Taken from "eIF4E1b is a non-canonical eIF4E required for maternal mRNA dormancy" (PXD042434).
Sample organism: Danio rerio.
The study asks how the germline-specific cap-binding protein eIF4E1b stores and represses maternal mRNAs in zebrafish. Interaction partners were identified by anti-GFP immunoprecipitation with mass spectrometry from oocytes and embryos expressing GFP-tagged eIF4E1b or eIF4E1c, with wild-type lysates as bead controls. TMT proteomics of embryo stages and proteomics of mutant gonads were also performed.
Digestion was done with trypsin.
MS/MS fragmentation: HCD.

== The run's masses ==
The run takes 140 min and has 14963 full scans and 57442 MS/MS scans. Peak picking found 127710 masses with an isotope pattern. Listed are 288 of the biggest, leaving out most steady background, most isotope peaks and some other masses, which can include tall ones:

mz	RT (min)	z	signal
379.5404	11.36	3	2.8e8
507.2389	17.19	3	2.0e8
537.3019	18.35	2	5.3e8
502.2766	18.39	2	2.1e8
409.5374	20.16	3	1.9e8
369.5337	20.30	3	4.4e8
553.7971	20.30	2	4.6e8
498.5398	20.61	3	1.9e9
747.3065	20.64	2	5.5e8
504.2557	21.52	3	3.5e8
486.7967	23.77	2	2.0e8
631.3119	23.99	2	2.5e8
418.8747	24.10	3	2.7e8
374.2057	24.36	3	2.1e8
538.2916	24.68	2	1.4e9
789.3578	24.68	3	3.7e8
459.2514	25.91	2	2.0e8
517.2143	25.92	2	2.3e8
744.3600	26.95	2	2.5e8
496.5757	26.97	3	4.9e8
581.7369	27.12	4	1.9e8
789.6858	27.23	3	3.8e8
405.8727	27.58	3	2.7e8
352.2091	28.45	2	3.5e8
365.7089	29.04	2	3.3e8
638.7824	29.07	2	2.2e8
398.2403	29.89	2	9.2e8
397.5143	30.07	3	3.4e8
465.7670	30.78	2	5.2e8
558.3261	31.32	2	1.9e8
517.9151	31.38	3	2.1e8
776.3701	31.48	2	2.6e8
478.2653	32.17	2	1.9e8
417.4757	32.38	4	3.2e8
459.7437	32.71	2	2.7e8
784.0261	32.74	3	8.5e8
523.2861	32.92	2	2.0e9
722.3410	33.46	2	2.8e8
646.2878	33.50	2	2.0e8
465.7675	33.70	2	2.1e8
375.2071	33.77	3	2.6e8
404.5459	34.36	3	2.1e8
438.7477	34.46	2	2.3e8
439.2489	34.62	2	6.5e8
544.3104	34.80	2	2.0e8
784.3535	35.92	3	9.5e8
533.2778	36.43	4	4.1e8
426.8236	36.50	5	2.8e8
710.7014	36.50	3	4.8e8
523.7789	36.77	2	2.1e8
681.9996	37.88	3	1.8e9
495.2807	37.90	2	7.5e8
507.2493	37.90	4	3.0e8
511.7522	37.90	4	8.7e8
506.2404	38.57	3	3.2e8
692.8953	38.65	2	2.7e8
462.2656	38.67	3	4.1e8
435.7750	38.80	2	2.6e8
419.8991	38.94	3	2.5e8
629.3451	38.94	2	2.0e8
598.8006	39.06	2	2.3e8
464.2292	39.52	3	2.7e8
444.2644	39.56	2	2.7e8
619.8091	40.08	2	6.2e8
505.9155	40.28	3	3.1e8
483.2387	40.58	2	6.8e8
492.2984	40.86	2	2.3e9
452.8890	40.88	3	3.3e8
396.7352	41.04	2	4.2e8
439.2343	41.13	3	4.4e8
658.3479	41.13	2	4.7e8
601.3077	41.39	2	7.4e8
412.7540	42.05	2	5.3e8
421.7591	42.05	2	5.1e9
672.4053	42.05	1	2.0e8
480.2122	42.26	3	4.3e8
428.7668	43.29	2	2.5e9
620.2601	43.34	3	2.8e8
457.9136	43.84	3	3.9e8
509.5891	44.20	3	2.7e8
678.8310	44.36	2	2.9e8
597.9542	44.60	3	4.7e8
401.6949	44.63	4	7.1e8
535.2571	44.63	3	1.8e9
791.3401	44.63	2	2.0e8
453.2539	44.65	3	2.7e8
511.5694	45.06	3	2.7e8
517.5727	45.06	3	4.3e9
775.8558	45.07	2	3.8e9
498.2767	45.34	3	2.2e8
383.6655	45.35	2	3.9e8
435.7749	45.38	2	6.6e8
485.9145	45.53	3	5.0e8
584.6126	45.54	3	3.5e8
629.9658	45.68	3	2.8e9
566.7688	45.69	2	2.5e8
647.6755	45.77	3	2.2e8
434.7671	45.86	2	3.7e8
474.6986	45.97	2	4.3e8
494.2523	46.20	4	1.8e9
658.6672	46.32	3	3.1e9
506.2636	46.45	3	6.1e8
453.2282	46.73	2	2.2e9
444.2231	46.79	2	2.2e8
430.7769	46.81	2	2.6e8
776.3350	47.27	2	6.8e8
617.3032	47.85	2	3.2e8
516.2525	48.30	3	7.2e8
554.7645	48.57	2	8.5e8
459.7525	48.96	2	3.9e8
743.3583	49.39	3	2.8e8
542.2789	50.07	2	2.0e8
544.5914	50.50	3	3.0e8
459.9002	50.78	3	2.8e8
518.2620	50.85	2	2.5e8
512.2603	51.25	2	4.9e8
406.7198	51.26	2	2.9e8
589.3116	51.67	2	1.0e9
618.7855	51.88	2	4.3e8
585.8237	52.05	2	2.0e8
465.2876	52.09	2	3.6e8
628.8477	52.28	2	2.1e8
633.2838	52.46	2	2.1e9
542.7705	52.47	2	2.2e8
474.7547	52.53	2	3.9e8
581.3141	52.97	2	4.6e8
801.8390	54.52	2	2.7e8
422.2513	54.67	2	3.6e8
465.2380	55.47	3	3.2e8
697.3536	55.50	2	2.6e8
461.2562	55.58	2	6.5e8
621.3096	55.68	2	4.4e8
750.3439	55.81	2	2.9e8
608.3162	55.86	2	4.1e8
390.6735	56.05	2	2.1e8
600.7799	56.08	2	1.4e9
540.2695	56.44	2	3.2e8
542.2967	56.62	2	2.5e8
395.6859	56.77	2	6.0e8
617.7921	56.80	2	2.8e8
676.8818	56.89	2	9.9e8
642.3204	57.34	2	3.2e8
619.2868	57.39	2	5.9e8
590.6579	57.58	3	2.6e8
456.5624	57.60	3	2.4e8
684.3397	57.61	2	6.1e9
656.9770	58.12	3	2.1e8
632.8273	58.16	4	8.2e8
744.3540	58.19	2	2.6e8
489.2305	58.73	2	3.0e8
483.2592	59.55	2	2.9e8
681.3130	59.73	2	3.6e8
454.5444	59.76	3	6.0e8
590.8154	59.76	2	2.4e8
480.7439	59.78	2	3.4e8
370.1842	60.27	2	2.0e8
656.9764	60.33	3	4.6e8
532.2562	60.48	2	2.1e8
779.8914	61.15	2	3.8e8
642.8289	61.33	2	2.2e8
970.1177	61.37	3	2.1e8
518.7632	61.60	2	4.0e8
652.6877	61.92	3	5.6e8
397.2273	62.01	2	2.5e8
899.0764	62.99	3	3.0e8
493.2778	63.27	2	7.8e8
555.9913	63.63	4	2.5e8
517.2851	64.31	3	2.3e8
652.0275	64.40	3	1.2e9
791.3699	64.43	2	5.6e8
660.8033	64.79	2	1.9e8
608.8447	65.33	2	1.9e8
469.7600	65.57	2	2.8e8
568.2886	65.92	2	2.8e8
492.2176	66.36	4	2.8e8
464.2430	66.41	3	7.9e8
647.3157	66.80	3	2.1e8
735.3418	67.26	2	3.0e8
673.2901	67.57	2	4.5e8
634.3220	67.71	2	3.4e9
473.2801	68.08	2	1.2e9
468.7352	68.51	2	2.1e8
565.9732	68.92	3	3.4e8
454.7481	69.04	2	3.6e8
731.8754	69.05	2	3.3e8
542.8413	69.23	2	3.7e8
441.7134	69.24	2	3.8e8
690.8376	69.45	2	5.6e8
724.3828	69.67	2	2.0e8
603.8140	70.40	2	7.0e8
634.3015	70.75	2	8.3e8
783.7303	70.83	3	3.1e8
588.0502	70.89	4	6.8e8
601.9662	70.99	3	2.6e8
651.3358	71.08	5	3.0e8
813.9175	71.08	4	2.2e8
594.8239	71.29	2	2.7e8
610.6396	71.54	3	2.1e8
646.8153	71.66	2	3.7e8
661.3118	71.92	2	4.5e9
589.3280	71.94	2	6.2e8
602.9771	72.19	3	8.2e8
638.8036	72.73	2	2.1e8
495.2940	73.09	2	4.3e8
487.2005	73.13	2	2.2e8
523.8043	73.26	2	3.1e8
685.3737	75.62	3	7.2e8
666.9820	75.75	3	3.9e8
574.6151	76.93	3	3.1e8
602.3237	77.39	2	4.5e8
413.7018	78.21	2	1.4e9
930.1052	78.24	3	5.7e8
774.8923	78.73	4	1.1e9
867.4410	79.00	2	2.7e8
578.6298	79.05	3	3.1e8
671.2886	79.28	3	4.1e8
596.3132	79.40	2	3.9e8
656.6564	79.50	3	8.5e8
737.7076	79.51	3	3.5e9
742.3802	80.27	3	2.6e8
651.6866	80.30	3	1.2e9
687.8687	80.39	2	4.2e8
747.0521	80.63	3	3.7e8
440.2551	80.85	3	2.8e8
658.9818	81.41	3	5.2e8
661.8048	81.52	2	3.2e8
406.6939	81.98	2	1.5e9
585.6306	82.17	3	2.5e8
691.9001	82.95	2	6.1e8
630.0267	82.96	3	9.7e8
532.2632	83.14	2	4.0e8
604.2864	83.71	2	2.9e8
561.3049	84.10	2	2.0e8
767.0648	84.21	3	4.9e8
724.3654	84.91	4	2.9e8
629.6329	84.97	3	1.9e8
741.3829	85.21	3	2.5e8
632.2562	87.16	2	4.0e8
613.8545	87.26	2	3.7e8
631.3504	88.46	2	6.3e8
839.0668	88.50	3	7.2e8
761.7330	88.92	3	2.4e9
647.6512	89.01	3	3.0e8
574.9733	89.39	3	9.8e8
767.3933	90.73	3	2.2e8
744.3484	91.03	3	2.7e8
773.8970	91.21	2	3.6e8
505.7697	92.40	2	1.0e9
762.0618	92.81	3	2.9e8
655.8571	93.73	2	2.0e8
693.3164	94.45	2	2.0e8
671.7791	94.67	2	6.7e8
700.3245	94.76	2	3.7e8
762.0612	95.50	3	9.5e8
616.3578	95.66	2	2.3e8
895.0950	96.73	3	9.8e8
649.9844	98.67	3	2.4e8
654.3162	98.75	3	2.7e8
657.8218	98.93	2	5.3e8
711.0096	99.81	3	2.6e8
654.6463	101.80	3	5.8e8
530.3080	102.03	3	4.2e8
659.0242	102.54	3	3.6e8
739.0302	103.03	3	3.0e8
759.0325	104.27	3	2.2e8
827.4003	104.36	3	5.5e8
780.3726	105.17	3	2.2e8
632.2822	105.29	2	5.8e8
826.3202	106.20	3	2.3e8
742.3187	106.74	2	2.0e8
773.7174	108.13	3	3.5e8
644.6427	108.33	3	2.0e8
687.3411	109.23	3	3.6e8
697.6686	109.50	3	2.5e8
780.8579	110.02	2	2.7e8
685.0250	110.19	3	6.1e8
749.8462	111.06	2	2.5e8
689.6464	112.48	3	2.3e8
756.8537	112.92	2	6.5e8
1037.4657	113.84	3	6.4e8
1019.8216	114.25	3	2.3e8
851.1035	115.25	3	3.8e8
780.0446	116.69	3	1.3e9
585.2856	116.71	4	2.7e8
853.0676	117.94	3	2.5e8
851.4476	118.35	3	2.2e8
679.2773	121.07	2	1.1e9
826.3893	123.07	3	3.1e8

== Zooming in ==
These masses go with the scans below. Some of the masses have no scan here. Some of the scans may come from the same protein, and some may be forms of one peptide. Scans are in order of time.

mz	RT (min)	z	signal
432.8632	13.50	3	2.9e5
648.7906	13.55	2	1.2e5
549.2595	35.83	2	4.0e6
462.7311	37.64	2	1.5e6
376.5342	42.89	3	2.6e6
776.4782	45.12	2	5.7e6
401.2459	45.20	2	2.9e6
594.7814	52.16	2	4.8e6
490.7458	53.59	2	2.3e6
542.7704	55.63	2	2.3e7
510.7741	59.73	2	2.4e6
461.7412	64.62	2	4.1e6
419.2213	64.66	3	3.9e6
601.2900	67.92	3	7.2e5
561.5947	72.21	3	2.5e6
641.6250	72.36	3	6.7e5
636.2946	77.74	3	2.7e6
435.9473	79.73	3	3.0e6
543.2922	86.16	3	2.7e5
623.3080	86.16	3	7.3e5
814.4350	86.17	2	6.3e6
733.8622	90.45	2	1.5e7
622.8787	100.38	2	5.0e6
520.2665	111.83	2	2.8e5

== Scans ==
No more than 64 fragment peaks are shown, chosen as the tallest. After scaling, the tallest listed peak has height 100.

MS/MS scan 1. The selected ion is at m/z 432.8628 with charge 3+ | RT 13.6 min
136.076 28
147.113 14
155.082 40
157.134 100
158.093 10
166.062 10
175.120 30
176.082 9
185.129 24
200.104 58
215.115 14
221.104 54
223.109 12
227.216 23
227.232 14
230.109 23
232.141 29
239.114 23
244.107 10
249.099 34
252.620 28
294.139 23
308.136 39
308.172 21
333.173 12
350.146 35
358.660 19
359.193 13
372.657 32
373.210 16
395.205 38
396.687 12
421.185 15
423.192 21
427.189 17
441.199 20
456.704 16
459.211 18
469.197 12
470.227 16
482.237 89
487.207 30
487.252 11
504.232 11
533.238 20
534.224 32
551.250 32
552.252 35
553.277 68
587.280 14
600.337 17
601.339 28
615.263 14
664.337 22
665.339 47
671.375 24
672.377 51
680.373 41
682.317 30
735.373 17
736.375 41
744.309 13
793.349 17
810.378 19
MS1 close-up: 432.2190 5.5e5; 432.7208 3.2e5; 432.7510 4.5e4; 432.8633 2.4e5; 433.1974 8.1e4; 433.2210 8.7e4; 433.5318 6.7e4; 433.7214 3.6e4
Fragment ions: {"175.120": "y1 +R", "232.141": "y2 +G", "395.205": "y3 +Y", "482.237": "y4 +S", "553.277": "y5 +A", "682.317": "y6 +E", "810.378": "y7 +Q", "249.099": "b2 +(pyro)-QH", "350.146": "b3 +T", "487.207": "b4 +H", "244.107": "b4++", "615.263": "b5 +Q", "308.136": "b5++", "744.309": "b6 +E", "372.657": "b6++", "158.093": "y1-NH3", "215.115": "y2-NH3", "793.349": "y7-NH3", "396.687": "y7-H2O++", "469.197": "b4-H2O", "221.104": "a2", "459.211": "a4", "427.189": "parent-NH3+++", "504.232": "internal HTHQ", "136.076": "imm(Y)"}
Leading candidate: (pyro)-QHTHQEASYGR
Match confidence: confident
Source protein: Unconventional myosin-Id (myo1d, E7F9L8)

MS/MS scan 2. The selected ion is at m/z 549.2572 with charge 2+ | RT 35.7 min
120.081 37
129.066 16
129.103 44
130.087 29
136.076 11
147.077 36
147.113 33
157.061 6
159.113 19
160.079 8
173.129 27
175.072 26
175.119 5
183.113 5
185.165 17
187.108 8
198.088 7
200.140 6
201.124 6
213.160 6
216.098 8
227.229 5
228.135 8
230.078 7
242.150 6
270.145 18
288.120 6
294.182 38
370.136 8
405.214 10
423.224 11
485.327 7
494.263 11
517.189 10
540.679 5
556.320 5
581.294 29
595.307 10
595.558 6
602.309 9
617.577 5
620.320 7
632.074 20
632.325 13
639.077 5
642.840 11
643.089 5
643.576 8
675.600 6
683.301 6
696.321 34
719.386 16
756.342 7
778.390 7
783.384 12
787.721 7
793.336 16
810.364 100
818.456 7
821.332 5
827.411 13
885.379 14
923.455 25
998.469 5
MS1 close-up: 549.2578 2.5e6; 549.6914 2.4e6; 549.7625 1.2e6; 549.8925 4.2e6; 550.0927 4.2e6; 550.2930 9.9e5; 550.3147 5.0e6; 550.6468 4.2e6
Fragment ions: {"147.113": "y1 +K", "294.182": "y2 +F", "423.224": "y3 +E", "494.263": "y4 +A", "581.294": "y5 +S", "696.321": "y6 +D", "810.364": "y7 +N", "923.455": "y8 +I", "175.072": "b2 +SS", "129.103": "y1-H2O", "130.087": "y1-NH3", "405.214": "y3-H2O", "793.336": "y7-NH3", "157.061": "b2-H2O", "270.145": "b3-H2O", "147.077": "a2", "173.129": "internal SI-CO", "183.113": "internal SI-H2O", "200.140": "internal IN-CO", "201.124": "internal SI", "228.135": "internal IN", "230.078": "internal ND", "288.120": "internal SAE", "120.081": "imm(F)"}
Leading candidate: SSINDSAEFK
Match confidence: fairly confident
Source protein: Unconventional myosin-Id (myo1d, E7F9L8)

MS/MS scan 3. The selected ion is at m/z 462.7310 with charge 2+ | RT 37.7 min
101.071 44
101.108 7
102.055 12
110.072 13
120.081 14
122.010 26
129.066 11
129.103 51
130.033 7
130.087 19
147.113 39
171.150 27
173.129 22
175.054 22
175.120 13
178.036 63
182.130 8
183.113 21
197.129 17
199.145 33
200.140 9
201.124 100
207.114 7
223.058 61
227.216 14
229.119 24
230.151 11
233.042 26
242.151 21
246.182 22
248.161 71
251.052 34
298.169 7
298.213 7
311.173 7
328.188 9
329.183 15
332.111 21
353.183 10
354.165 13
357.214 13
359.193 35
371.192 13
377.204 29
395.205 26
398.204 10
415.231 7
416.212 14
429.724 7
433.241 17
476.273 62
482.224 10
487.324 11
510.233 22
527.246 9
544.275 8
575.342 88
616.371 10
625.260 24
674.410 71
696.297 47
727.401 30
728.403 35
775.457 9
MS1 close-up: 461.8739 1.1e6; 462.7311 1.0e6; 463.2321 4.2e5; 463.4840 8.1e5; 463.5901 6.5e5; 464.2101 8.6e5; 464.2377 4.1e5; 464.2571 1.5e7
Fragment ions: {"147.113": "y1 +K", "248.161": "y2 +T", "377.204": "y3 +E", "476.273": "y4 +V", "575.342": "y5 +V", "674.410": "y6 +V", "775.457": "y7 +T", "251.052": "b2 +C[+45.9877]T", "129.103": "y1-H2O", "130.087": "y1-NH3", "230.151": "y2-H2O", "359.193": "y3-H2O", "233.042": "b2-H2O", "332.111": "b3-H2O", "122.010": "a1", "223.058": "a2", "298.213": "internal VVV", "328.188": "internal VVE", "101.108": "imm(K)", "102.055": "imm(E)"}
Leading candidate: C[+45.9877]TVVVETK
Match confidence: fairly confident
Source protein: Unconventional myosin-Id (myo1d, E7F9L8)

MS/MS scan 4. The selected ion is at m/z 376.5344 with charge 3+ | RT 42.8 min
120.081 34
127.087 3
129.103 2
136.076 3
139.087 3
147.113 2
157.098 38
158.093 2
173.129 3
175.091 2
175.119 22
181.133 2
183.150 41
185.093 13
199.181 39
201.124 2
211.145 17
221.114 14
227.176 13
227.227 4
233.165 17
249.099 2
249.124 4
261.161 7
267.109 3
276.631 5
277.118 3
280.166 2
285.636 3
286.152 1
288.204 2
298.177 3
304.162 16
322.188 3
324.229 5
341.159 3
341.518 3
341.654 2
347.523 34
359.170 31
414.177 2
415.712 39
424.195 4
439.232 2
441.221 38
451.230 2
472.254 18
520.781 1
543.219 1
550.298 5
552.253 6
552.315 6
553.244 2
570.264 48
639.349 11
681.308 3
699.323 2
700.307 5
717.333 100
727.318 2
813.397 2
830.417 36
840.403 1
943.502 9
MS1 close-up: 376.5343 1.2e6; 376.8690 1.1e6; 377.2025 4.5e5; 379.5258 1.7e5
Fragment ions: {"175.119": "y1 +R", "304.162": "y2 +E", "441.221": "y3 +H", "221.114": "y3++", "570.264": "y4 +E", "285.636": "y4++", "717.333": "y5 +F", "359.170": "y5++", "830.417": "y6 +L", "415.712": "y6++", "943.502": "y7 +L", "472.254": "y7++", "520.781": "y8++ +P", "347.523": "y8+++", "185.093": "b2 +SP", "298.177": "b3 +L", "158.093": "y1-NH3", "286.152": "y2-H2O", "424.195": "y3-NH3", "552.253": "y4-H2O", "276.631": "y4-H2O++", "699.323": "y5-H2O", "700.307": "y5-NH3", "813.397": "y6-NH3", "280.166": "b3-H2O", "157.098": "a2", "183.150": "internal PL-CO", "199.181": "internal LL-CO", "211.145": "internal PL", "227.176": "internal LL", "233.165": "internal LF-CO", "249.099": "internal EH-H2O", "249.124": "internal FE-CO", "261.161": "internal LF", "267.109": "internal EH", "277.118": "internal FE", "324.229": "internal PLL", "414.177": "internal FEH", "543.219": "internal FEHE", "120.081": "imm(F)"}
Leading candidate: SPLLFEHER
Match confidence: confident
Source protein: Unconventional myosin-Id (myo1d, E7F9L8)

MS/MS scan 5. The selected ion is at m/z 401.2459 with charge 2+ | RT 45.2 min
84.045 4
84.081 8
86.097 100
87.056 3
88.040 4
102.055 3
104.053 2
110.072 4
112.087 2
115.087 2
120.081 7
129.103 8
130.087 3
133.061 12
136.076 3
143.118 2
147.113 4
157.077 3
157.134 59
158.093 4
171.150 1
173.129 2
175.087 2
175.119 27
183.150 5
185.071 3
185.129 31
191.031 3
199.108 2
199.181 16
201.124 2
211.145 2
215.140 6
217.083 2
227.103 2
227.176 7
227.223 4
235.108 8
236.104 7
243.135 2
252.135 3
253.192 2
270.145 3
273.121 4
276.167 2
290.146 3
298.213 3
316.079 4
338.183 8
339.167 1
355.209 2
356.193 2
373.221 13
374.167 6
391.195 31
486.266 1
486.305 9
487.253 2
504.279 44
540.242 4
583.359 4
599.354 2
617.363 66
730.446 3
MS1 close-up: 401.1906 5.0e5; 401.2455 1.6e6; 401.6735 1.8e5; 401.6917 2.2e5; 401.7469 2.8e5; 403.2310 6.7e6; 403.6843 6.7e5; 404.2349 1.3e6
Fragment ions: {"175.119": "y1 +R", "290.146": "y2 +D", "391.195": "y3 +T", "504.279": "y4 +I", "617.363": "y5 +L", "730.446": "y6 +L", "185.129": "b2 +AL", "298.213": "b3 +L", "158.093": "y1-NH3", "273.121": "y2-NH3", "374.167": "y3-NH3", "486.266": "y4-H2O", "487.253": "y4-NH3", "599.354": "y5-H2O", "157.134": "a2", "199.181": "internal LL-CO", "215.140": "internal IT", "217.083": "internal TD", "227.176": "internal LL", "86.097": "imm(L/I)", "88.040": "imm(D)", "112.087": "imm(R-NH3)"}
Leading candidate: ALLITDR
Match confidence: confident
Source protein: Unconventional myosin-Id (myo1d, E7F9L8)

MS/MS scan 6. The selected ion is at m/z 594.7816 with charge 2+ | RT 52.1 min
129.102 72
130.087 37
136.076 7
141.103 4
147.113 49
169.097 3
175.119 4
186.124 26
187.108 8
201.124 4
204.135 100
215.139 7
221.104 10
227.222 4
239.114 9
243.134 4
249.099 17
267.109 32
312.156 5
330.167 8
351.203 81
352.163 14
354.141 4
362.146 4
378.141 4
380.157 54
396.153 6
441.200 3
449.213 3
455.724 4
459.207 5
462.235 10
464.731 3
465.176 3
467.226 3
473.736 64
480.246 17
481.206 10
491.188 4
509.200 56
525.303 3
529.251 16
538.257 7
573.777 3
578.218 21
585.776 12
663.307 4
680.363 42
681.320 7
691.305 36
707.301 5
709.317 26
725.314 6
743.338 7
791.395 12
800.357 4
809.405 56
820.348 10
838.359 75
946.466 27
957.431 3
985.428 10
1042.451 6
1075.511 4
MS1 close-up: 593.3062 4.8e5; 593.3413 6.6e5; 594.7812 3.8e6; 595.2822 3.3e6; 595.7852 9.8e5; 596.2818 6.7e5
Fragment ions: {"147.113": "y1 +K", "204.135": "y2 +G", "351.203": "y3 +F", "480.246": "y4 +E", "680.363": "y6 +SL", "809.405": "y7 +E", "946.466": "y8 +H", "473.736": "y8++", "1075.511": "y9 +E", "538.257": "y9++", "380.157": "b3 +(ac)-AEH", "509.200": "b4 +E", "709.317": "b6 +SL", "838.359": "b7 +E", "985.428": "b8 +F", "1042.451": "b9 +G", "129.102": "y1-H2O", "130.087": "y1-NH3", "186.124": "y2-H2O", "187.108": "y2-NH3", "462.235": "y4-H2O", "791.395": "y7-H2O", "464.731": "y8-H2O++", "529.251": "y9-H2O++", "362.146": "b3-H2O", "491.188": "b4-H2O", "578.218": "b5-H2O", "691.305": "b6-H2O", "820.348": "b7-H2O", "352.163": "a3", "481.206": "a4", "681.320": "a6", "957.431": "a8", "585.776": "parent-H2O++", "201.124": "internal SL", "215.139": "internal LE-CO", "239.114": "internal EH-CO", "243.134": "internal LE", "249.099": "internal EH-H2O", "267.109": "internal EH", "312.156": "internal ESL-H2O", "330.167": "internal ESL", "354.141": "internal HES", "378.141": "internal EHE-H2O", "396.153": "internal EHE", "459.207": "internal ESLE", "467.226": "internal HESL"}
Leading candidate: (ac)-AEHESLEFGK
Match confidence: confident
Source protein: Unconventional myosin-Id (myo1d, E7F9L8)

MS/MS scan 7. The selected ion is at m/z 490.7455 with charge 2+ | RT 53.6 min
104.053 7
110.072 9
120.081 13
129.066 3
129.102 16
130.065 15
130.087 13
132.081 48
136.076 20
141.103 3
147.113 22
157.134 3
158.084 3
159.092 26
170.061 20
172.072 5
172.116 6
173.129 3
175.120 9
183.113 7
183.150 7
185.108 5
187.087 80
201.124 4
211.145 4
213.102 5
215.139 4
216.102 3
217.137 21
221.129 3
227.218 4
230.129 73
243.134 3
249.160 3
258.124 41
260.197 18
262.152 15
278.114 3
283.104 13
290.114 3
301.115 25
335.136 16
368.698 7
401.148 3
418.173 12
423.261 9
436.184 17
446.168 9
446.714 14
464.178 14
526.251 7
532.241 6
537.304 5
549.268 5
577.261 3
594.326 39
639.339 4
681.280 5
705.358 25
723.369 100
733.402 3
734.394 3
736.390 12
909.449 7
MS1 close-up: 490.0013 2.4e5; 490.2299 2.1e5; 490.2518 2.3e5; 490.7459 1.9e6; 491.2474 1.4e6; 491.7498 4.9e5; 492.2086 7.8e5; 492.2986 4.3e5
Fragment ions: {"147.113": "y1 +K", "260.197": "y2 +L", "423.261": "y3 +Y", "537.304": "y4 +N", "594.326": "y5 +G", "723.369": "y6 +E", "909.449": "y7 +W", "258.124": "b2 +AW", "129.102": "y1-H2O", "130.087": "y1-NH3", "705.358": "y6-H2O", "446.714": "y7-NH3++", "230.129": "a2", "172.072": "internal GN", "278.114": "internal NY", "283.104": "internal EGN-H2O", "301.115": "internal EGN", "335.136": "internal GNY", "464.178": "internal EGNY", "136.076": "imm(Y)", "159.092": "imm(W)"}
Leading candidate: AWEGNYLK
Match confidence: confident
Source protein: Unconventional myosin-Id (myo1d, E7F9L8)

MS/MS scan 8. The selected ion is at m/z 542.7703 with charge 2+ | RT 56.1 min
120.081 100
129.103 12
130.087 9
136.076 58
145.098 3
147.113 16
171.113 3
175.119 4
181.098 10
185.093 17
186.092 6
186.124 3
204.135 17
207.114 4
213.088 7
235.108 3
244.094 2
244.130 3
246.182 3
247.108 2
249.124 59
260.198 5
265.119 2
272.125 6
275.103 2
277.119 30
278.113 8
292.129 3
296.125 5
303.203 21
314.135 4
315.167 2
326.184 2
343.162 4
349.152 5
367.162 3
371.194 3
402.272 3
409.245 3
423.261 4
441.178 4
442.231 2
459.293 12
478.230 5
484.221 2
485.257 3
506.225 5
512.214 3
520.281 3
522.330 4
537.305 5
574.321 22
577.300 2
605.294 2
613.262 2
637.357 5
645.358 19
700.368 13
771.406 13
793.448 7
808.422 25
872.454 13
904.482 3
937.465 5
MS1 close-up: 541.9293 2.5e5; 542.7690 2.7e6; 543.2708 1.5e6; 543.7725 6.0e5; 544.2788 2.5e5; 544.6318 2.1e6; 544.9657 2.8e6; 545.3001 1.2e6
Fragment ions: {"147.113": "y1 +K", "260.198": "y2 +I", "423.261": "y3 +Y", "537.305": "y4 +N", "700.368": "y5 +Y", "771.406": "y6 +A", "872.454": "y7 +T", "485.257": "y8++ +P", "213.088": "b2 +DP", "314.135": "b3 +T", "129.103": "y1-H2O", "130.087": "y1-NH3", "520.281": "y4-NH3", "296.125": "b3-H2O", "367.162": "b4-H2O", "185.093": "a2", "349.152": "internal AYN", "441.178": "internal YNY", "512.214": "internal AYNY", "136.076": "imm(Y)"}
Leading candidate: DPTAYNYIK
Match confidence: confident
Source protein: Unconventional myosin-Id (myo1d, E7F9L8)

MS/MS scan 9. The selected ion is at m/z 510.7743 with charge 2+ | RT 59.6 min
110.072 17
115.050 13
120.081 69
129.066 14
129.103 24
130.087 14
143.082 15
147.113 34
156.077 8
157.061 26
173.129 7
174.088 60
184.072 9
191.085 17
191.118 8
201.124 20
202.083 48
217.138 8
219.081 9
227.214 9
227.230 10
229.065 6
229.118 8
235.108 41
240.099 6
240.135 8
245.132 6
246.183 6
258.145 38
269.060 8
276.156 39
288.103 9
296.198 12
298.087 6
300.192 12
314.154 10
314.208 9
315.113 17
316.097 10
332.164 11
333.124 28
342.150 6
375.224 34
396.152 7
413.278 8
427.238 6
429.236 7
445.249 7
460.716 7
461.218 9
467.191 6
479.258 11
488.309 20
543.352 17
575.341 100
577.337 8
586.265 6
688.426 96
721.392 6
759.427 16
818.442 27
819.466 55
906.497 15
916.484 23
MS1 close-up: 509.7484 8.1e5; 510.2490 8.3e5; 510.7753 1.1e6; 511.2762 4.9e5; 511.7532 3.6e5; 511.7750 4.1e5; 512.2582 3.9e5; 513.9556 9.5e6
Fragment ions: {"147.113": "y1 +K", "276.156": "y2 +E", "375.224": "y3 +V", "488.309": "y4 +L", "575.341": "y5 +S", "688.426": "y6 +I", "819.466": "y7 +M", "906.497": "y8 +S", "202.083": "b2 +NS", "333.124": "b3 +M", "129.103": "y1-H2O", "130.087": "y1-NH3", "258.145": "y2-H2O", "184.072": "b2-H2O", "315.113": "b3-H2O", "316.097": "b3-NH3", "174.088": "a2", "173.129": "internal IS-CO", "191.085": "internal SM-CO", "201.124": "internal IS", "217.138": "internal MI-CO", "219.081": "internal SM", "229.118": "internal VE", "245.132": "internal MI", "296.198": "internal ISL-H2O", "300.192": "internal SLV", "314.154": "internal SMI-H2O", "314.208": "internal ISL", "332.164": "internal SMI", "413.278": "internal ISLV", "429.236": "internal SLVE", "445.249": "internal MISL"}
Leading candidate: NSMISLVEK
Match confidence: confident
Source protein: Unconventional myosin-Id (myo1d, E7F9L8)

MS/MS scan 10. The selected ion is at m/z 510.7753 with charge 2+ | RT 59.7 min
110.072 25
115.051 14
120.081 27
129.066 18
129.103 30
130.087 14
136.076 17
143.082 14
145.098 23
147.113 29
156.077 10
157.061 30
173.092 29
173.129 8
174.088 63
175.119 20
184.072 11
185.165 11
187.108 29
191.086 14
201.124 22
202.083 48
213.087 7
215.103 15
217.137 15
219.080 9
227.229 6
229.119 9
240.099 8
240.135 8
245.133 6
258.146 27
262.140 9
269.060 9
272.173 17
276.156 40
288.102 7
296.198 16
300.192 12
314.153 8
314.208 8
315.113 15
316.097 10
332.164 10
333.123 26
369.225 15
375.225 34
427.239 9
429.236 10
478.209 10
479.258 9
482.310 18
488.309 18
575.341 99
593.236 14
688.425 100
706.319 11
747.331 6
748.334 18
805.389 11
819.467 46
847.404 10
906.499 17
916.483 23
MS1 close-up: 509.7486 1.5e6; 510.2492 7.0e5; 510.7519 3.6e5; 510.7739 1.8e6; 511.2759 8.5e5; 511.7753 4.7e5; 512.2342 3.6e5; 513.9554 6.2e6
Same precursor as scan 9 and at about the same time. The peaks in common include scan 9's y1, y2, y3, y4, y5, y6, y7 and y8.
Fragment ions: {"147.113": "y1 +K", "276.156": "y2 +E", "375.225": "y3 +V", "488.309": "y4 +L", "575.341": "y5 +S", "688.425": "y6 +I", "819.467": "y7 +M", "906.499": "y8 +S", "202.083": "b2 +NS", "333.123": "b3 +M", "129.103": "y1-H2O", "130.087": "y1-NH3", "258.146": "y2-H2O", "184.072": "b2-H2O", "315.113": "b3-H2O", "316.097": "b3-NH3", "174.088": "a2", "173.129": "internal IS-CO", "191.086": "internal SM-CO", "201.124": "internal IS", "217.137": "internal MI-CO", "219.080": "internal SM", "229.119": "internal VE", "245.133": "internal MI", "296.198": "internal ISL-H2O", "300.192": "internal SLV", "314.153": "internal SMI-H2O", "314.208": "internal ISL", "332.164": "internal SMI", "429.236": "internal SLVE"}
Leading candidate: NSMISLVEK
Match confidence: confident
Source protein: Unconventional myosin-Id (myo1d, E7F9L8)

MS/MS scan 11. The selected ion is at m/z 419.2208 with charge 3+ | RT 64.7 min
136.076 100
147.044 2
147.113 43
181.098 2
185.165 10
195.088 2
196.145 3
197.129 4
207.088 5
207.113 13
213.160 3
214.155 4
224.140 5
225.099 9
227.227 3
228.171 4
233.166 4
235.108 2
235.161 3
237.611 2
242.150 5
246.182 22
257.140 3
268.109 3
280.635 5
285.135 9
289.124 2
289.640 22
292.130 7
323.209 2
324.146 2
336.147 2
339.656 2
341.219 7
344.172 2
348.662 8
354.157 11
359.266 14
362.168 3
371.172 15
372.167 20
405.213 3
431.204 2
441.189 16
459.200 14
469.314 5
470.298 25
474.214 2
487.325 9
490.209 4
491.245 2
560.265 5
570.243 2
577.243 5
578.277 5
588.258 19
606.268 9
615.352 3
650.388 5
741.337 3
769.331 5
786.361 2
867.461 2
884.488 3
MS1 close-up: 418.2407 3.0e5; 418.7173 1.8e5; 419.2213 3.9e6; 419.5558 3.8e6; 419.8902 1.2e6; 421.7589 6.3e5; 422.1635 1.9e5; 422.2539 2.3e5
Fragment ions: {"147.113": "y1 +K", "246.182": "y2 +V", "359.266": "y3 +L", "487.325": "y4 +Q", "650.388": "y5 +Y", "884.488": "y7 +SF", "235.108": "b2 +SF", "372.167": "b3 +H", "459.200": "b4 +S", "606.268": "b5 +F", "769.331": "b6 +Y", "228.171": "y2-H2O", "469.314": "y4-H2O", "470.298": "y4-NH3", "867.461": "y7-NH3", "354.157": "b3-H2O", "441.189": "b4-H2O", "588.258": "b5-H2O", "207.113": "a2", "344.172": "a3", "431.204": "a4", "578.277": "a5", "741.337": "a6", "185.165": "internal LV-CO", "207.088": "internal HS-H2O", "213.160": "internal LV", "214.155": "internal QL-CO", "225.099": "internal HS", "242.150": "internal QL", "257.140": "internal FH-CO", "285.135": "internal FH", "292.130": "internal YQ", "341.219": "internal QLV", "405.213": "internal YQL", "136.076": "imm(Y)"}
Leading candidate: SFHSFYQLVK
Match confidence: confident
Source protein: Unconventional myosin-Id (myo1d, E7F9L8)

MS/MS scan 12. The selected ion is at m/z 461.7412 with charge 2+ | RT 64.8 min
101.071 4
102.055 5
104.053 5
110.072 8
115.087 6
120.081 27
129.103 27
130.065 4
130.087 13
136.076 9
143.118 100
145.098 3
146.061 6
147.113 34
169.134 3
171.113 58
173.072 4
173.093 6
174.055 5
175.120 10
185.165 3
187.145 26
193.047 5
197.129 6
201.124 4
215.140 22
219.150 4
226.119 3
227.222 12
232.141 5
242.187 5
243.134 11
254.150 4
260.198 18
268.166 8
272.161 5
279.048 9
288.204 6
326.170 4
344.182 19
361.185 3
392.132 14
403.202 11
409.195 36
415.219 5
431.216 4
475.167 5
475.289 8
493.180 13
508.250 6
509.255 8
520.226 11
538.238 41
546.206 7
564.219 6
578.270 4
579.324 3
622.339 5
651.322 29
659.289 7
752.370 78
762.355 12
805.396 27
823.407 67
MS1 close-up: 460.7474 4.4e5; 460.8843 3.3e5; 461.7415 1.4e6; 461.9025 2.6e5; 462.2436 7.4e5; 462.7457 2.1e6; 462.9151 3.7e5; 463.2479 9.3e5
Fragment ions: {"147.113": "y1 +K", "260.198": "y2 +L", "409.195": "y3 +C[+45.9877]", "538.238": "y4 +E", "651.322": "y5 +L", "752.370": "y6 +T", "823.407": "y7 +A", "171.113": "b2 +VA", "272.161": "b3 +T", "129.103": "y1-H2O", "130.087": "y1-NH3", "242.187": "y2-H2O", "520.226": "y4-H2O", "805.396": "y7-H2O", "403.202": "y7-H2O++", "254.150": "b3-H2O", "143.118": "a2", "145.098": "internal AT-CO", "173.093": "internal AT", "187.145": "internal TL-CO", "197.129": "internal TL-H2O", "215.140": "internal TL", "243.134": "internal LE", "279.048": "internal EC[+45.9877]", "326.170": "internal TLE-H2O", "344.182": "internal TLE", "392.132": "internal LEC[+45.9877]", "415.219": "internal ATLE", "493.180": "internal TLEC[+45.9877]", "102.055": "imm(E)"}
Leading candidate: VATLEC[+45.9877]LK
Match confidence: fairly confident
Source protein: Unconventional myosin-Id (myo1d, E7F9L8)

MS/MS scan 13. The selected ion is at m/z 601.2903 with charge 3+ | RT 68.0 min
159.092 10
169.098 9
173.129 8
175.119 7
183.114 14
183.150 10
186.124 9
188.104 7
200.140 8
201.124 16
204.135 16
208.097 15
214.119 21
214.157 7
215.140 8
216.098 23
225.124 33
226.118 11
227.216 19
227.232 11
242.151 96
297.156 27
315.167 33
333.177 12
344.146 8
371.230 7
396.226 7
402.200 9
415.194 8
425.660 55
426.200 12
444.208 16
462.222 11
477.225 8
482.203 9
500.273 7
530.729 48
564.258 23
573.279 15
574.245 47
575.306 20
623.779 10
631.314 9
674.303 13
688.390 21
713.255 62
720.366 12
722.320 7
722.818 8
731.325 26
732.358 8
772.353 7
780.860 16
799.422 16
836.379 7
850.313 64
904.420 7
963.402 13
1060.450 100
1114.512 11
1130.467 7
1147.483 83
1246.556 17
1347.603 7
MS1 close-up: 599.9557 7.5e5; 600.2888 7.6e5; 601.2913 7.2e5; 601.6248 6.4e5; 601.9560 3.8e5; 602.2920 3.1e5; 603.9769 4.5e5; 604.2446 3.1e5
Fragment ions: {"175.119": "y1 +R", "477.225": "y4 +MNG", "564.258": "y5 +S", "713.255": "y6 +C[+45.9877]", "850.313": "y7 +H", "425.660": "y7++", "963.402": "y8 +I", "482.203": "y8++", "1060.450": "y9 +P", "530.729": "y9++", "1147.483": "y10 +S", "574.245": "y10++", "1246.556": "y11 +V", "623.779": "y11++", "1347.603": "y12 +T", "674.303": "y12++", "731.325": "y13++ +N", "780.860": "y14++ +V", "242.151": "b2 +LQ", "1130.467": "y10-NH3", "722.320": "y13-H2O++", "722.818": "y13-NH3++", "772.353": "y14-NH3++", "836.379": "y15-NH3++", "225.124": "b2-NH3", "214.157": "a2", "173.129": "internal TV-CO", "183.114": "internal TV-H2O", "186.124": "internal VN-CO", "188.104": "internal NT-CO", "201.124": "internal TV", "214.119": "internal VN", "216.098": "internal NT", "297.156": "internal VNT-H2O", "315.167": "internal VNT", "402.200": "internal NTVS"}
Leading candidate: LQVNTVSPIHC[+45.9877]SMNGR
Match confidence: fairly confident
Source protein: Unconventional myosin-Id (myo1d, E7F9L8)

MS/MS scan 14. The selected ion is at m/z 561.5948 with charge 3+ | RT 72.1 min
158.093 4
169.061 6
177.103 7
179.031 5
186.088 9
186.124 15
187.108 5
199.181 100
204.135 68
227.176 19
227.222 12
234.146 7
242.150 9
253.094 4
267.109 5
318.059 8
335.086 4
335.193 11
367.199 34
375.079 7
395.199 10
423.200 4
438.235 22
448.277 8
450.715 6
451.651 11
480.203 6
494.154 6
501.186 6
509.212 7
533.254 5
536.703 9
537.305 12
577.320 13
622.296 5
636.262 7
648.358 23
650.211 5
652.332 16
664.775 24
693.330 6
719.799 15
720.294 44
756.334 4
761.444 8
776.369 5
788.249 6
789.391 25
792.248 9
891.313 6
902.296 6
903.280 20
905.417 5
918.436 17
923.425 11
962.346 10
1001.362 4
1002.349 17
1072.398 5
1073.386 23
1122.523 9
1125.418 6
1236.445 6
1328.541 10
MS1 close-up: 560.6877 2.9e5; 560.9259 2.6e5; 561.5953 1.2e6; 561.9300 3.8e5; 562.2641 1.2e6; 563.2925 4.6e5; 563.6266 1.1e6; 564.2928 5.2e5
Fragment ions: {"204.135": "y2 +GK", "367.199": "y3 +Y", "438.235": "y4 +A", "537.305": "y5 +V", "652.332": "y6 +D", "789.391": "y7 +H", "395.199": "y7++", "918.436": "y8 +E", "533.254": "y9++ +F", "1122.523": "y10 +G", "636.262": "y11++ +C[+45.9877]", "1328.541": "y12 +G", "664.775": "y12++", "227.176": "b2 +LL", "186.124": "y2-H2O", "187.108": "y2-NH3", "450.715": "y8-H2O++", "719.799": "y13-H2O++", "720.294": "y13-NH3++", "199.181": "a2", "158.093": "internal QG-CO", "186.088": "internal QG", "242.150": "internal LQ", "253.094": "internal HD", "267.109": "internal EH", "335.086": "internal QGC[+45.9877]", "423.200": "internal HDVA"}
Leading candidate: LLQGC[+45.9877]GFEHDVAYGK
Match confidence: fairly confident
Source protein: Unconventional myosin-Id (myo1d, E7F9L8)
Likely also present: NQEHLATELAELTSK (3+), giving y2 234.146, y3 335.193, y4 448.277, b4 509.212, y5 577.320, b5 622.296, y6 648.358, b6 693.330, y7 761.444, b8 923.425

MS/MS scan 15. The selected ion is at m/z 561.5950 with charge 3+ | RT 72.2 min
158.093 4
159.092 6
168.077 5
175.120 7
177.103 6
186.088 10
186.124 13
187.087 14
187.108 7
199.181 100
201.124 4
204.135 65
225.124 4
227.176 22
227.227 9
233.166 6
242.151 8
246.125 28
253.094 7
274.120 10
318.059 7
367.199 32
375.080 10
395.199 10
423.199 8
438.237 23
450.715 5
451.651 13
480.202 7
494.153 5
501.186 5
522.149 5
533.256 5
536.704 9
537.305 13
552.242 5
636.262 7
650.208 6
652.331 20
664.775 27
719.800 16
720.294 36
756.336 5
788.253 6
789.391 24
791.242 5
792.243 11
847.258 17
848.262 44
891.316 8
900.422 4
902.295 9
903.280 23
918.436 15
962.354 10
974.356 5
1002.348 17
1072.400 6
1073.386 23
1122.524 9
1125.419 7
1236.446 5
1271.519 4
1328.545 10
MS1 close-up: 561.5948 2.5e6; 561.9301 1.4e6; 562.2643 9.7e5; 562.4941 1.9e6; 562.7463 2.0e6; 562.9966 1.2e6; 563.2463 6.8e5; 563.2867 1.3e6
The same precursor as scan 14 and at about the same time. Shared peaks include scan 14's y7, y7++, y8, y9++, y10, y11++, y12 and y12++.
Fragment ions: {"204.135": "y2 +GK", "367.199": "y3 +Y", "438.237": "y4 +A", "537.305": "y5 +V", "652.331": "y6 +D", "789.391": "y7 +H", "395.199": "y7++", "918.436": "y8 +E", "533.256": "y9++ +F", "1122.524": "y10 +G", "1271.519": "y11 +C[+45.9877]", "636.262": "y11++", "1328.545": "y12 +G", "664.775": "y12++", "227.176": "b2 +LL", "186.124": "y2-H2O", "187.108": "y2-NH3", "900.422": "y8-H2O", "450.715": "y8-H2O++", "719.800": "y13-H2O++", "720.294": "y13-NH3++", "199.181": "a2", "158.093": "internal QG-CO", "186.088": "internal QG", "242.151": "internal LQ", "253.094": "internal HD", "423.199": "internal HDVA"}
Leading candidate: LLQGC[+45.9877]GFEHDVAYGK
Match confidence: fairly confident
Source protein: Unconventional myosin-Id (myo1d, E7F9L8)

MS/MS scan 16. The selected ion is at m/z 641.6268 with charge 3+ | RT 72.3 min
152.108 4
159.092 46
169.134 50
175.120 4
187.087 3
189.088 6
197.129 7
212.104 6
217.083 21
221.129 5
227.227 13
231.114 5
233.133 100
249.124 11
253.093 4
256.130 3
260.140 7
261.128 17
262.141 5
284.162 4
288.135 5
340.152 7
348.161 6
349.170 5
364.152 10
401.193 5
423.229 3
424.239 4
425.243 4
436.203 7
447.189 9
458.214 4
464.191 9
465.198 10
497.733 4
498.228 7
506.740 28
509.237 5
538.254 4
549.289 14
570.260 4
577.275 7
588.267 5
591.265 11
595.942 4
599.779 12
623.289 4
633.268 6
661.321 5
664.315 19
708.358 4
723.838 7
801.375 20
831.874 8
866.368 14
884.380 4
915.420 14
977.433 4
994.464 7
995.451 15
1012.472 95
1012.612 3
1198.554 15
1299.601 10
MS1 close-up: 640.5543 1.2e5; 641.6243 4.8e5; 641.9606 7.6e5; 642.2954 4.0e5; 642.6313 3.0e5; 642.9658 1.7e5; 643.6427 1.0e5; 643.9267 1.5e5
Fragment ions: {"262.141": "y2 +DK", "349.170": "y3 +S", "436.203": "y4 +S", "549.289": "y5 +L", "664.315": "y6 +D", "801.375": "y7 +H", "401.193": "y7++", "915.420": "y8 +N", "458.214": "y8++", "1012.472": "y9 +P", "506.740": "y9++", "1198.554": "y10 +W", "599.779": "y10++", "1299.601": "y11 +T", "723.838": "y12++ +F", "831.874": "y14++ +SE", "261.128": "b2 +M(ox)I", "348.161": "b3 +S", "994.464": "y9-H2O", "995.451": "y9-NH3", "497.733": "y9-H2O++", "498.228": "y9-NH3++", "591.265": "y10-NH3++", "197.129": "b2-CH4SO", "284.162": "b3-CH4SO", "661.321": "b6-CH4SO", "233.133": "a2", "189.088": "internal SE-CO", "212.104": "internal PN", "217.083": "internal SE", "221.129": "internal FT-CO", "231.114": "internal FT-H2O", "249.124": "internal FT", "253.093": "internal HD", "260.140": "internal TW-CO", "288.135": "internal TW", "364.152": "internal SEF", "464.191": "internal PNHD", "465.198": "internal SEFT", "577.275": "internal PNHDL", "159.092": "imm(W)"}
Leading candidate: M(ox)ISEFTWPNHDLSSDK
Match confidence: confident
Source protein: Unconventional myosin-Id (myo1d, E7F9L8)

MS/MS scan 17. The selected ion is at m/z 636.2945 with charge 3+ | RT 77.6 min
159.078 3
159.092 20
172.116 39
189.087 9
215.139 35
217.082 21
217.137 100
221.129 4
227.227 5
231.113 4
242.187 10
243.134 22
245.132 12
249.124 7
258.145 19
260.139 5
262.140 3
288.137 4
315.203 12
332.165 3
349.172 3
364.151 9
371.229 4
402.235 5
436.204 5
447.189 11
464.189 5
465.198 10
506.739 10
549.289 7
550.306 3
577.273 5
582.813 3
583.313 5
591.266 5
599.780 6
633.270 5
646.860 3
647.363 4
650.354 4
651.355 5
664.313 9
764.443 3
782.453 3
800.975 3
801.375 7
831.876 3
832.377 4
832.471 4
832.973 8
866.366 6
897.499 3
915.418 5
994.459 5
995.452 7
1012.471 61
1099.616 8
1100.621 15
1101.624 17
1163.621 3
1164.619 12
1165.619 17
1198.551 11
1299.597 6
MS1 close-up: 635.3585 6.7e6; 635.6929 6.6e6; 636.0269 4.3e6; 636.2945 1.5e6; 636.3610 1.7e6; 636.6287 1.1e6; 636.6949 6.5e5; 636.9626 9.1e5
Relative to scan 16, this peptide measures about 16.00 Da lighter. Recurring here: scan 16's y7, y8, y9, y9++, y10, y10++, y11 and y14++. Shifted by that mass: scan 16's b2 to 245.132, b3 to 332.165.
Fragment ions: {"262.140": "y2 +DK", "349.172": "y3 +S", "436.204": "y4 +S", "549.289": "y5 +L", "664.313": "y6 +D", "801.375": "y7 +H", "915.418": "y8 +N", "1012.471": "y9 +P", "506.739": "y9++", "1198.551": "y10 +W", "599.780": "y10++", "1299.597": "y11 +T", "831.876": "y14++ +SEF", "245.132": "b2 +MI", "332.165": "b3 +S", "994.459": "y9-H2O", "995.452": "y9-NH3", "591.266": "y10-NH3++", "217.137": "a2", "189.087": "internal SE-CO", "217.082": "internal SE", "221.129": "internal FT-CO", "231.113": "internal FT-H2O", "249.124": "internal FT", "260.139": "internal TW-CO", "288.137": "internal TW", "364.151": "internal SEF", "464.189": "internal PNHD", "465.198": "internal SEFT", "577.273": "internal PNHDL", "159.092": "imm(W)", "832.377": "y14++ iso1"}
Leading candidate: MISEFTWPNHDLSSDK
Match confidence: confident
Source protein: Unconventional myosin-Id (myo1d, E7F9L8)
Likely also present: IETGVLKPGM(ox)VLTFSPAK (3+), giving b2 243.134, y3 315.203, y4 402.235, y6 650.354, y11 1163.621

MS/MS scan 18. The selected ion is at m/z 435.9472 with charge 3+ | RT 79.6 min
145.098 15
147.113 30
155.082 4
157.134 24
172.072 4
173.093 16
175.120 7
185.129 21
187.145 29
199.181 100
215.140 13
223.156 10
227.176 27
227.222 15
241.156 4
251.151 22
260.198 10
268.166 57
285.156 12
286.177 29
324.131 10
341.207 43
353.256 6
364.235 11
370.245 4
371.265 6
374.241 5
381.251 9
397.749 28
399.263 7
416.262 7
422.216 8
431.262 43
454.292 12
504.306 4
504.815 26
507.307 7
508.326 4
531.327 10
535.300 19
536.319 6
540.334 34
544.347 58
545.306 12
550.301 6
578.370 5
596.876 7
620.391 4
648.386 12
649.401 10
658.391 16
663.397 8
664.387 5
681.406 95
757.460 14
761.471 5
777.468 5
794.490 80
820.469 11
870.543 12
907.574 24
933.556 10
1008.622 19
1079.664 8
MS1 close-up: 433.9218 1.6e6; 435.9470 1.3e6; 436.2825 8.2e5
Fragment ions: {"147.113": "y1 +K", "260.198": "y2 +L", "374.241": "y3 +N", "431.262": "y4 +G", "544.347": "y5 +L", "681.406": "y6 +H", "341.207": "y6++", "794.490": "y7 +L", "397.749": "y7++", "907.574": "y8 +I", "454.292": "y8++", "1008.622": "y9 +T", "504.815": "y9++", "1079.664": "y10 +A", "540.334": "y10++", "596.876": "y11++ +L", "227.176": "b2 +IL", "399.263": "b4 +AT", "777.468": "y7-NH3", "531.327": "y10-H2O++", "381.251": "b4-H2O", "199.181": "a2", "371.265": "a4", "145.098": "internal AT-CO", "155.082": "internal AT-H2O", "157.134": "internal LA-CO", "172.072": "internal GN", "173.093": "internal AT", "185.129": "internal LA", "187.145": "internal TI-CO", "215.140": "internal TI", "223.156": "internal LH-CO", "251.151": "internal LH", "268.166": "internal LAT-H2O", "285.156": "internal LGN", "286.177": "internal LAT", "364.235": "internal ILH", "422.216": "internal HLGN"}
Leading candidate: ILATILHLGNLK
Match confidence: confident
Source protein: Unconventional myosin-Id (myo1d, E7F9L8)

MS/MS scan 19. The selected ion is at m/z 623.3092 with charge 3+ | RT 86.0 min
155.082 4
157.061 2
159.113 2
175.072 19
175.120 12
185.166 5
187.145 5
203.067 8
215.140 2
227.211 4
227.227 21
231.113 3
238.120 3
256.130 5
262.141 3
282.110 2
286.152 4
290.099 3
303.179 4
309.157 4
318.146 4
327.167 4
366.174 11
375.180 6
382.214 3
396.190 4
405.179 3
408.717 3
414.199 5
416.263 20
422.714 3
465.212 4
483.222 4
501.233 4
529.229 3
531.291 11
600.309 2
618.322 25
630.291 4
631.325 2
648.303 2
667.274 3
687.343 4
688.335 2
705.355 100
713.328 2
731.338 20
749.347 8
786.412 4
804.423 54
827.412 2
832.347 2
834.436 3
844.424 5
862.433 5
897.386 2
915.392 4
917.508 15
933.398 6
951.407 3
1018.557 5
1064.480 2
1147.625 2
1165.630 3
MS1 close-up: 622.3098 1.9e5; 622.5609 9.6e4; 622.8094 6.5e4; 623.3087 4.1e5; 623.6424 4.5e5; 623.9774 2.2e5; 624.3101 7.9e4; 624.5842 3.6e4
Fragment ions: {"175.120": "y1 +R", "303.179": "y2 +Q", "416.263": "y3 +L", "531.291": "y4 +D", "618.322": "y5 +S", "705.355": "y6 +S", "804.423": "y7 +V", "917.508": "y8 +L", "1018.557": "y9 +T", "1165.630": "y10 +F", "203.067": "b2 +DS", "529.229": "b6", "951.407": "b10", "286.152": "y2-NH3", "600.309": "y5-H2O", "687.343": "y6-H2O", "688.335": "y6-NH3", "786.412": "y7-H2O", "1147.625": "y10-H2O", "282.110": "b3-H2O", "832.347": "b9-H2O", "933.398": "b10-H2O", "175.072": "a2", "501.233": "a6", "155.082": "internal PG", "187.145": "internal TL-CO", "215.140": "internal TL", "238.120": "internal PGT-H2O", "256.130": "internal PGT", "290.099": "internal SSD", "327.167": "internal PGTA", "414.199": "internal PGTAS"}
Leading candidate: DSPGTASSFTLVSSDLQR
Match confidence: confident
Source protein: Unconventional myosin-Id (myo1d, E7F9L8)

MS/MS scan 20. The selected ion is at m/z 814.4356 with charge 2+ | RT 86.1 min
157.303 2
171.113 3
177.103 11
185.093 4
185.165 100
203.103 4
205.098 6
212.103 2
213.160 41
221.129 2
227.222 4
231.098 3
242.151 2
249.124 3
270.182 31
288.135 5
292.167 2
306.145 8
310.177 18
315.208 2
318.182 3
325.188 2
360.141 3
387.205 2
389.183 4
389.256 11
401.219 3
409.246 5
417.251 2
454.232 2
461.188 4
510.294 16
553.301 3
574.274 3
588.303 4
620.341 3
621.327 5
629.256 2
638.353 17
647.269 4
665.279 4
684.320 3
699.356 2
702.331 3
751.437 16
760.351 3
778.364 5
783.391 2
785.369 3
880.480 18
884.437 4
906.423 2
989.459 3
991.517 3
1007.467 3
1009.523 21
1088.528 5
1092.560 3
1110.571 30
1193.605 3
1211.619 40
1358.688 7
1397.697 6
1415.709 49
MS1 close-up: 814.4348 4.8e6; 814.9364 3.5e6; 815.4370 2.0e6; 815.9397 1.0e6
Fragment ions: {"310.177": "y2 +YK", "409.246": "y3 +V", "510.294": "y4 +T", "638.353": "y5 +Q", "751.437": "y6 +I", "880.480": "y7 +E", "1009.523": "y8 +E", "1110.571": "y9 +T", "1211.619": "y10 +T", "1358.688": "y11 +F", "1415.709": "y12 +G", "213.160": "b2 +VI", "270.182": "b3 +G", "417.251": "b4 +F", "292.167": "y2-H2O", "620.341": "y5-H2O", "621.327": "y5-NH3", "991.517": "y8-H2O", "1092.560": "y9-H2O", "1193.605": "y10-H2O", "1397.697": "y12-H2O", "699.356": "y12-H2O++", "185.165": "a2", "389.256": "a4", "171.113": "internal IG", "177.103": "internal GF-CO", "185.093": "internal TT-H2O", "203.103": "internal TT", "205.098": "internal GF", "221.129": "internal FT-CO", "231.098": "internal TE", "242.151": "internal IQ", "249.124": "internal FT", "288.135": "internal GFT-H2O", "306.145": "internal GFT", "318.182": "internal IGF", "360.141": "internal TEE", "461.188": "internal TTEE"}
Leading candidate: VIGFTTEEIQTVYK
Match confidence: confident
Source protein: Unconventional myosin-Id (myo1d, E7F9L8)

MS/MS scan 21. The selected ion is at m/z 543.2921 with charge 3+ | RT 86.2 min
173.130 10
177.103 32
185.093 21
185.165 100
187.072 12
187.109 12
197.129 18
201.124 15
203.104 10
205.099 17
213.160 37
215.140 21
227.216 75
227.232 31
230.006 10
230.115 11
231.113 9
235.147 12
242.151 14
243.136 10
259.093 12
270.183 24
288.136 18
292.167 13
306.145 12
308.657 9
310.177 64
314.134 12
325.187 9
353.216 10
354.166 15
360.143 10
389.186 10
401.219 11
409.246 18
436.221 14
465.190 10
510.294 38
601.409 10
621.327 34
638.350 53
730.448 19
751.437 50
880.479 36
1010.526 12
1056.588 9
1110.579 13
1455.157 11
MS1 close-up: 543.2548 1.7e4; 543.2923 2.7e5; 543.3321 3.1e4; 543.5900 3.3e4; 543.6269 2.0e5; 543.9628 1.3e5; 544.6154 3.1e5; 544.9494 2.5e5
The same neutral mass as scan 20, in a different charge state and at about the same time. Recurring here: that scan's b3, y2, y3, y4, y5, y6, y7 and y9.
Fragment ions: {"310.177": "y2 +YK", "409.246": "y3 +V", "510.294": "y4 +T", "638.350": "y5 +Q", "751.437": "y6 +I", "880.479": "y7 +E", "1110.579": "y9 +TE", "213.160": "b2 +VI", "270.183": "b3 +G", "292.167": "y2-H2O", "621.327": "y5-NH3", "185.165": "a2", "173.130": "internal TV-CO", "177.103": "internal GF-CO", "185.093": "internal TT-H2O", "201.124": "internal TV", "203.104": "internal TT", "205.099": "internal GF", "215.140": "internal EI-CO", "230.115": "internal QT", "242.151": "internal IQ", "243.136": "internal EI", "259.093": "internal EE", "288.136": "internal GFT-H2O", "306.145": "internal GFT", "360.143": "internal TEE"}
Leading candidate: VIGFTTEEIQTVYK
Match confidence: confident
Source protein: Unconventional myosin-Id (myo1d, E7F9L8)

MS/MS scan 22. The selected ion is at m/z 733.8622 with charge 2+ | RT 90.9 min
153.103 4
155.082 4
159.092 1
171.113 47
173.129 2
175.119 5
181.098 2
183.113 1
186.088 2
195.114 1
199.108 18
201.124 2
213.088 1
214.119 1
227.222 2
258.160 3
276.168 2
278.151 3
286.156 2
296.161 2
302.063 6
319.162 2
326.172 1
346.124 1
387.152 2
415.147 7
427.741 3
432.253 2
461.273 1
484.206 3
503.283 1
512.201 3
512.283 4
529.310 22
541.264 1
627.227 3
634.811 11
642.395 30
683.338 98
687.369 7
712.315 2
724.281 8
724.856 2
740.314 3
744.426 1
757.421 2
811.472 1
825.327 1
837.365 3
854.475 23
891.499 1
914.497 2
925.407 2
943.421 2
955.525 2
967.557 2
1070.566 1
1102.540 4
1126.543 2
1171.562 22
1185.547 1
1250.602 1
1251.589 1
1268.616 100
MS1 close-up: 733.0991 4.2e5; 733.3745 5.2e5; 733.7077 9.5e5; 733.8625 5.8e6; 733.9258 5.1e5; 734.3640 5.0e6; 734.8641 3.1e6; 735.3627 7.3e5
Fragment ions: no assignments
Leading candidate: unassigned

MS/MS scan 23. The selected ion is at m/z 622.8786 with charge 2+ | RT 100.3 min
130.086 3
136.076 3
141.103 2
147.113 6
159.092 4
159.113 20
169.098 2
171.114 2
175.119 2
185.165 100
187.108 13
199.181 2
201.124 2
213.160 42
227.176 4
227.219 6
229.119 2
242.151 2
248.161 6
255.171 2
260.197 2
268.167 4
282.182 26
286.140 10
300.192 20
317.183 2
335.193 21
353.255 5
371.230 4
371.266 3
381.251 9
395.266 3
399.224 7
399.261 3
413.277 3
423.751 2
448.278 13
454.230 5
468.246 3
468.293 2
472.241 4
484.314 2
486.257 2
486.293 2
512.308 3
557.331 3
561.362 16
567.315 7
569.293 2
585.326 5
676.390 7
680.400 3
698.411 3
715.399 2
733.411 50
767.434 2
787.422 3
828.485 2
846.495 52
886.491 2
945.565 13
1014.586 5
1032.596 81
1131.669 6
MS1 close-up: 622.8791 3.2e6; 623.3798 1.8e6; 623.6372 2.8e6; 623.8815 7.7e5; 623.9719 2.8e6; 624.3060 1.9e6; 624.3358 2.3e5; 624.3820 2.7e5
Fragment ions: {"147.113": "y1 +K", "248.161": "y2 +T", "335.193": "y3 +S", "448.278": "y4 +L", "561.362": "y5 +L", "676.390": "y6 +D", "733.411": "y7 +G", "846.495": "y8 +L", "423.751": "y8++", "945.565": "y9 +V", "1032.596": "y10 +S", "1131.669": "y11 +V", "213.160": "b2 +LV", "300.192": "b3 +S", "399.261": "b4 +V", "130.086": "y1-NH3", "317.183": "y3-H2O", "715.399": "y7-H2O", "828.485": "y8-H2O", "1014.586": "y10-H2O", "557.331": "y11-H2O++", "282.182": "b3-H2O", "381.251": "b4-H2O", "185.165": "a2", "371.266": "a4", "159.113": "internal VS-CO", "169.098": "internal VS-H2O", "171.114": "internal LG", "187.108": "internal VS", "199.181": "internal LL-CO", "201.124": "internal LS", "227.176": "internal LL", "229.119": "internal DL", "286.140": "internal LGD", "399.224": "internal LGDL"}
Leading candidate: LVSVLGDLLSTK
Match confidence: confident
Source protein: Unconventional myosin-Id (myo1d, E7F9L8)

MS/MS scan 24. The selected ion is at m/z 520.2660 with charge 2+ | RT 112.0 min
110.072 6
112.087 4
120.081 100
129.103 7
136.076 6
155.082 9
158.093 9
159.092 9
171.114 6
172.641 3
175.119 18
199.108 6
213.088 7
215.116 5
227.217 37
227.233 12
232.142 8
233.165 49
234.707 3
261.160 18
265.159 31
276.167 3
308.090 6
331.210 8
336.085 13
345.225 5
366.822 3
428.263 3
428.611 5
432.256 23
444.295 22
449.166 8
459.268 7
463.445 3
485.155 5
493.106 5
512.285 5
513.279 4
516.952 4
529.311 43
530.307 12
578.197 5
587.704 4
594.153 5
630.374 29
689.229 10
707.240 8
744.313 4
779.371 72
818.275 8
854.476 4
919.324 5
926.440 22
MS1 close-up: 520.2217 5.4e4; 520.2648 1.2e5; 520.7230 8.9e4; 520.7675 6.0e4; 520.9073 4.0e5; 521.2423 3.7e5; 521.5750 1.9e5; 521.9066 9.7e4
Fragment ions: {"175.119": "y1 +R", "232.142": "y2 +G", "331.210": "y3 +V", "444.295": "y4 +I", "630.374": "y5 +W", "779.371": "y6 +C[+45.9877]", "926.440": "y7 +F", "261.160": "b2 +LF", "158.093": "y1-NH3", "215.116": "y2-NH3", "233.165": "a2", "308.090": "internal C[+45.9877]W-CO", "336.085": "internal C[+45.9877]W", "449.166": "internal C[+45.9877]WI", "112.087": "imm(R-NH3)", "120.081": "imm(F)", "159.092": "imm(W)"}
Leading candidate: LFC[+45.9877]WIVGR
Match confidence: fairly confident
Source protein: Unconventional myosin-Id (myo1d, E7F9L8)

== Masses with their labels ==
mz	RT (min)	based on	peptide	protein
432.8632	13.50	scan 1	(pyro)-QHTHQEASYGR	myo1d
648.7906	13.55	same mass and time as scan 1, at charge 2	(pyro)-QHTHQEASYGR	myo1d
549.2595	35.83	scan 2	SSINDSAEFK	myo1d
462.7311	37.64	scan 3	C[+45.9877]TVVVETK	myo1d
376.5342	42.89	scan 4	SPLLFEHER	myo1d
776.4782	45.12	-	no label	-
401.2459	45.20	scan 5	ALLITDR	myo1d
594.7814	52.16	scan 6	(ac)-AEHESLEFGK	myo1d
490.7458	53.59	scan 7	AWEGNYLK	myo1d
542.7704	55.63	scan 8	DPTAYNYIK	myo1d
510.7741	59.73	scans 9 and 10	NSMISLVEK	myo1d
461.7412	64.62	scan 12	VATLEC[+45.9877]LK	myo1d
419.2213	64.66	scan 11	SFHSFYQLVK	myo1d
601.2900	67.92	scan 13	LQVNTVSPIHC[+45.9877]SMNGR	myo1d
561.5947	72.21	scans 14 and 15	LLQGC[+45.9877]GFEHDVAYGK	myo1d
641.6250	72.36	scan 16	M(ox)ISEFTWPNHDLSSDK	myo1d
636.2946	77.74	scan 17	MISEFTWPNHDLSSDK	myo1d
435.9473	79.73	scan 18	ILATILHLGNLK	myo1d
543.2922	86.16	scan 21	VIGFTTEEIQTVYK	myo1d
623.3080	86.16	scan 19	DSPGTASSFTLVSSDLQR	myo1d
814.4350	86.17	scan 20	VIGFTTEEIQTVYK	myo1d
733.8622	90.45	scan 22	no label	-
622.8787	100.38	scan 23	LVSVLGDLLSTK	myo1d
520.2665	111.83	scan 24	LFC[+45.9877]WIVGR	myo1d

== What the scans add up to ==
- Scans 1, 2, 3, 4, 5, 6, 7, 8, 9, 10, 11, 12, 13, 14, 15, 16, 17, 18, 19, 20, 21, 23 and 24: 19 peptides of Unconventional myosin-Id (myo1d, E7F9L8). These scans cover residues 2-11, 200-209, 224-232, 239-248, 256-281, 296-307, 330-340, 351-358, 570-578, 597-605, 641-656, 662-676, 804-811, 822-829, 831-848, 874-880, 958-973 and 975-982 of its 1004 residues.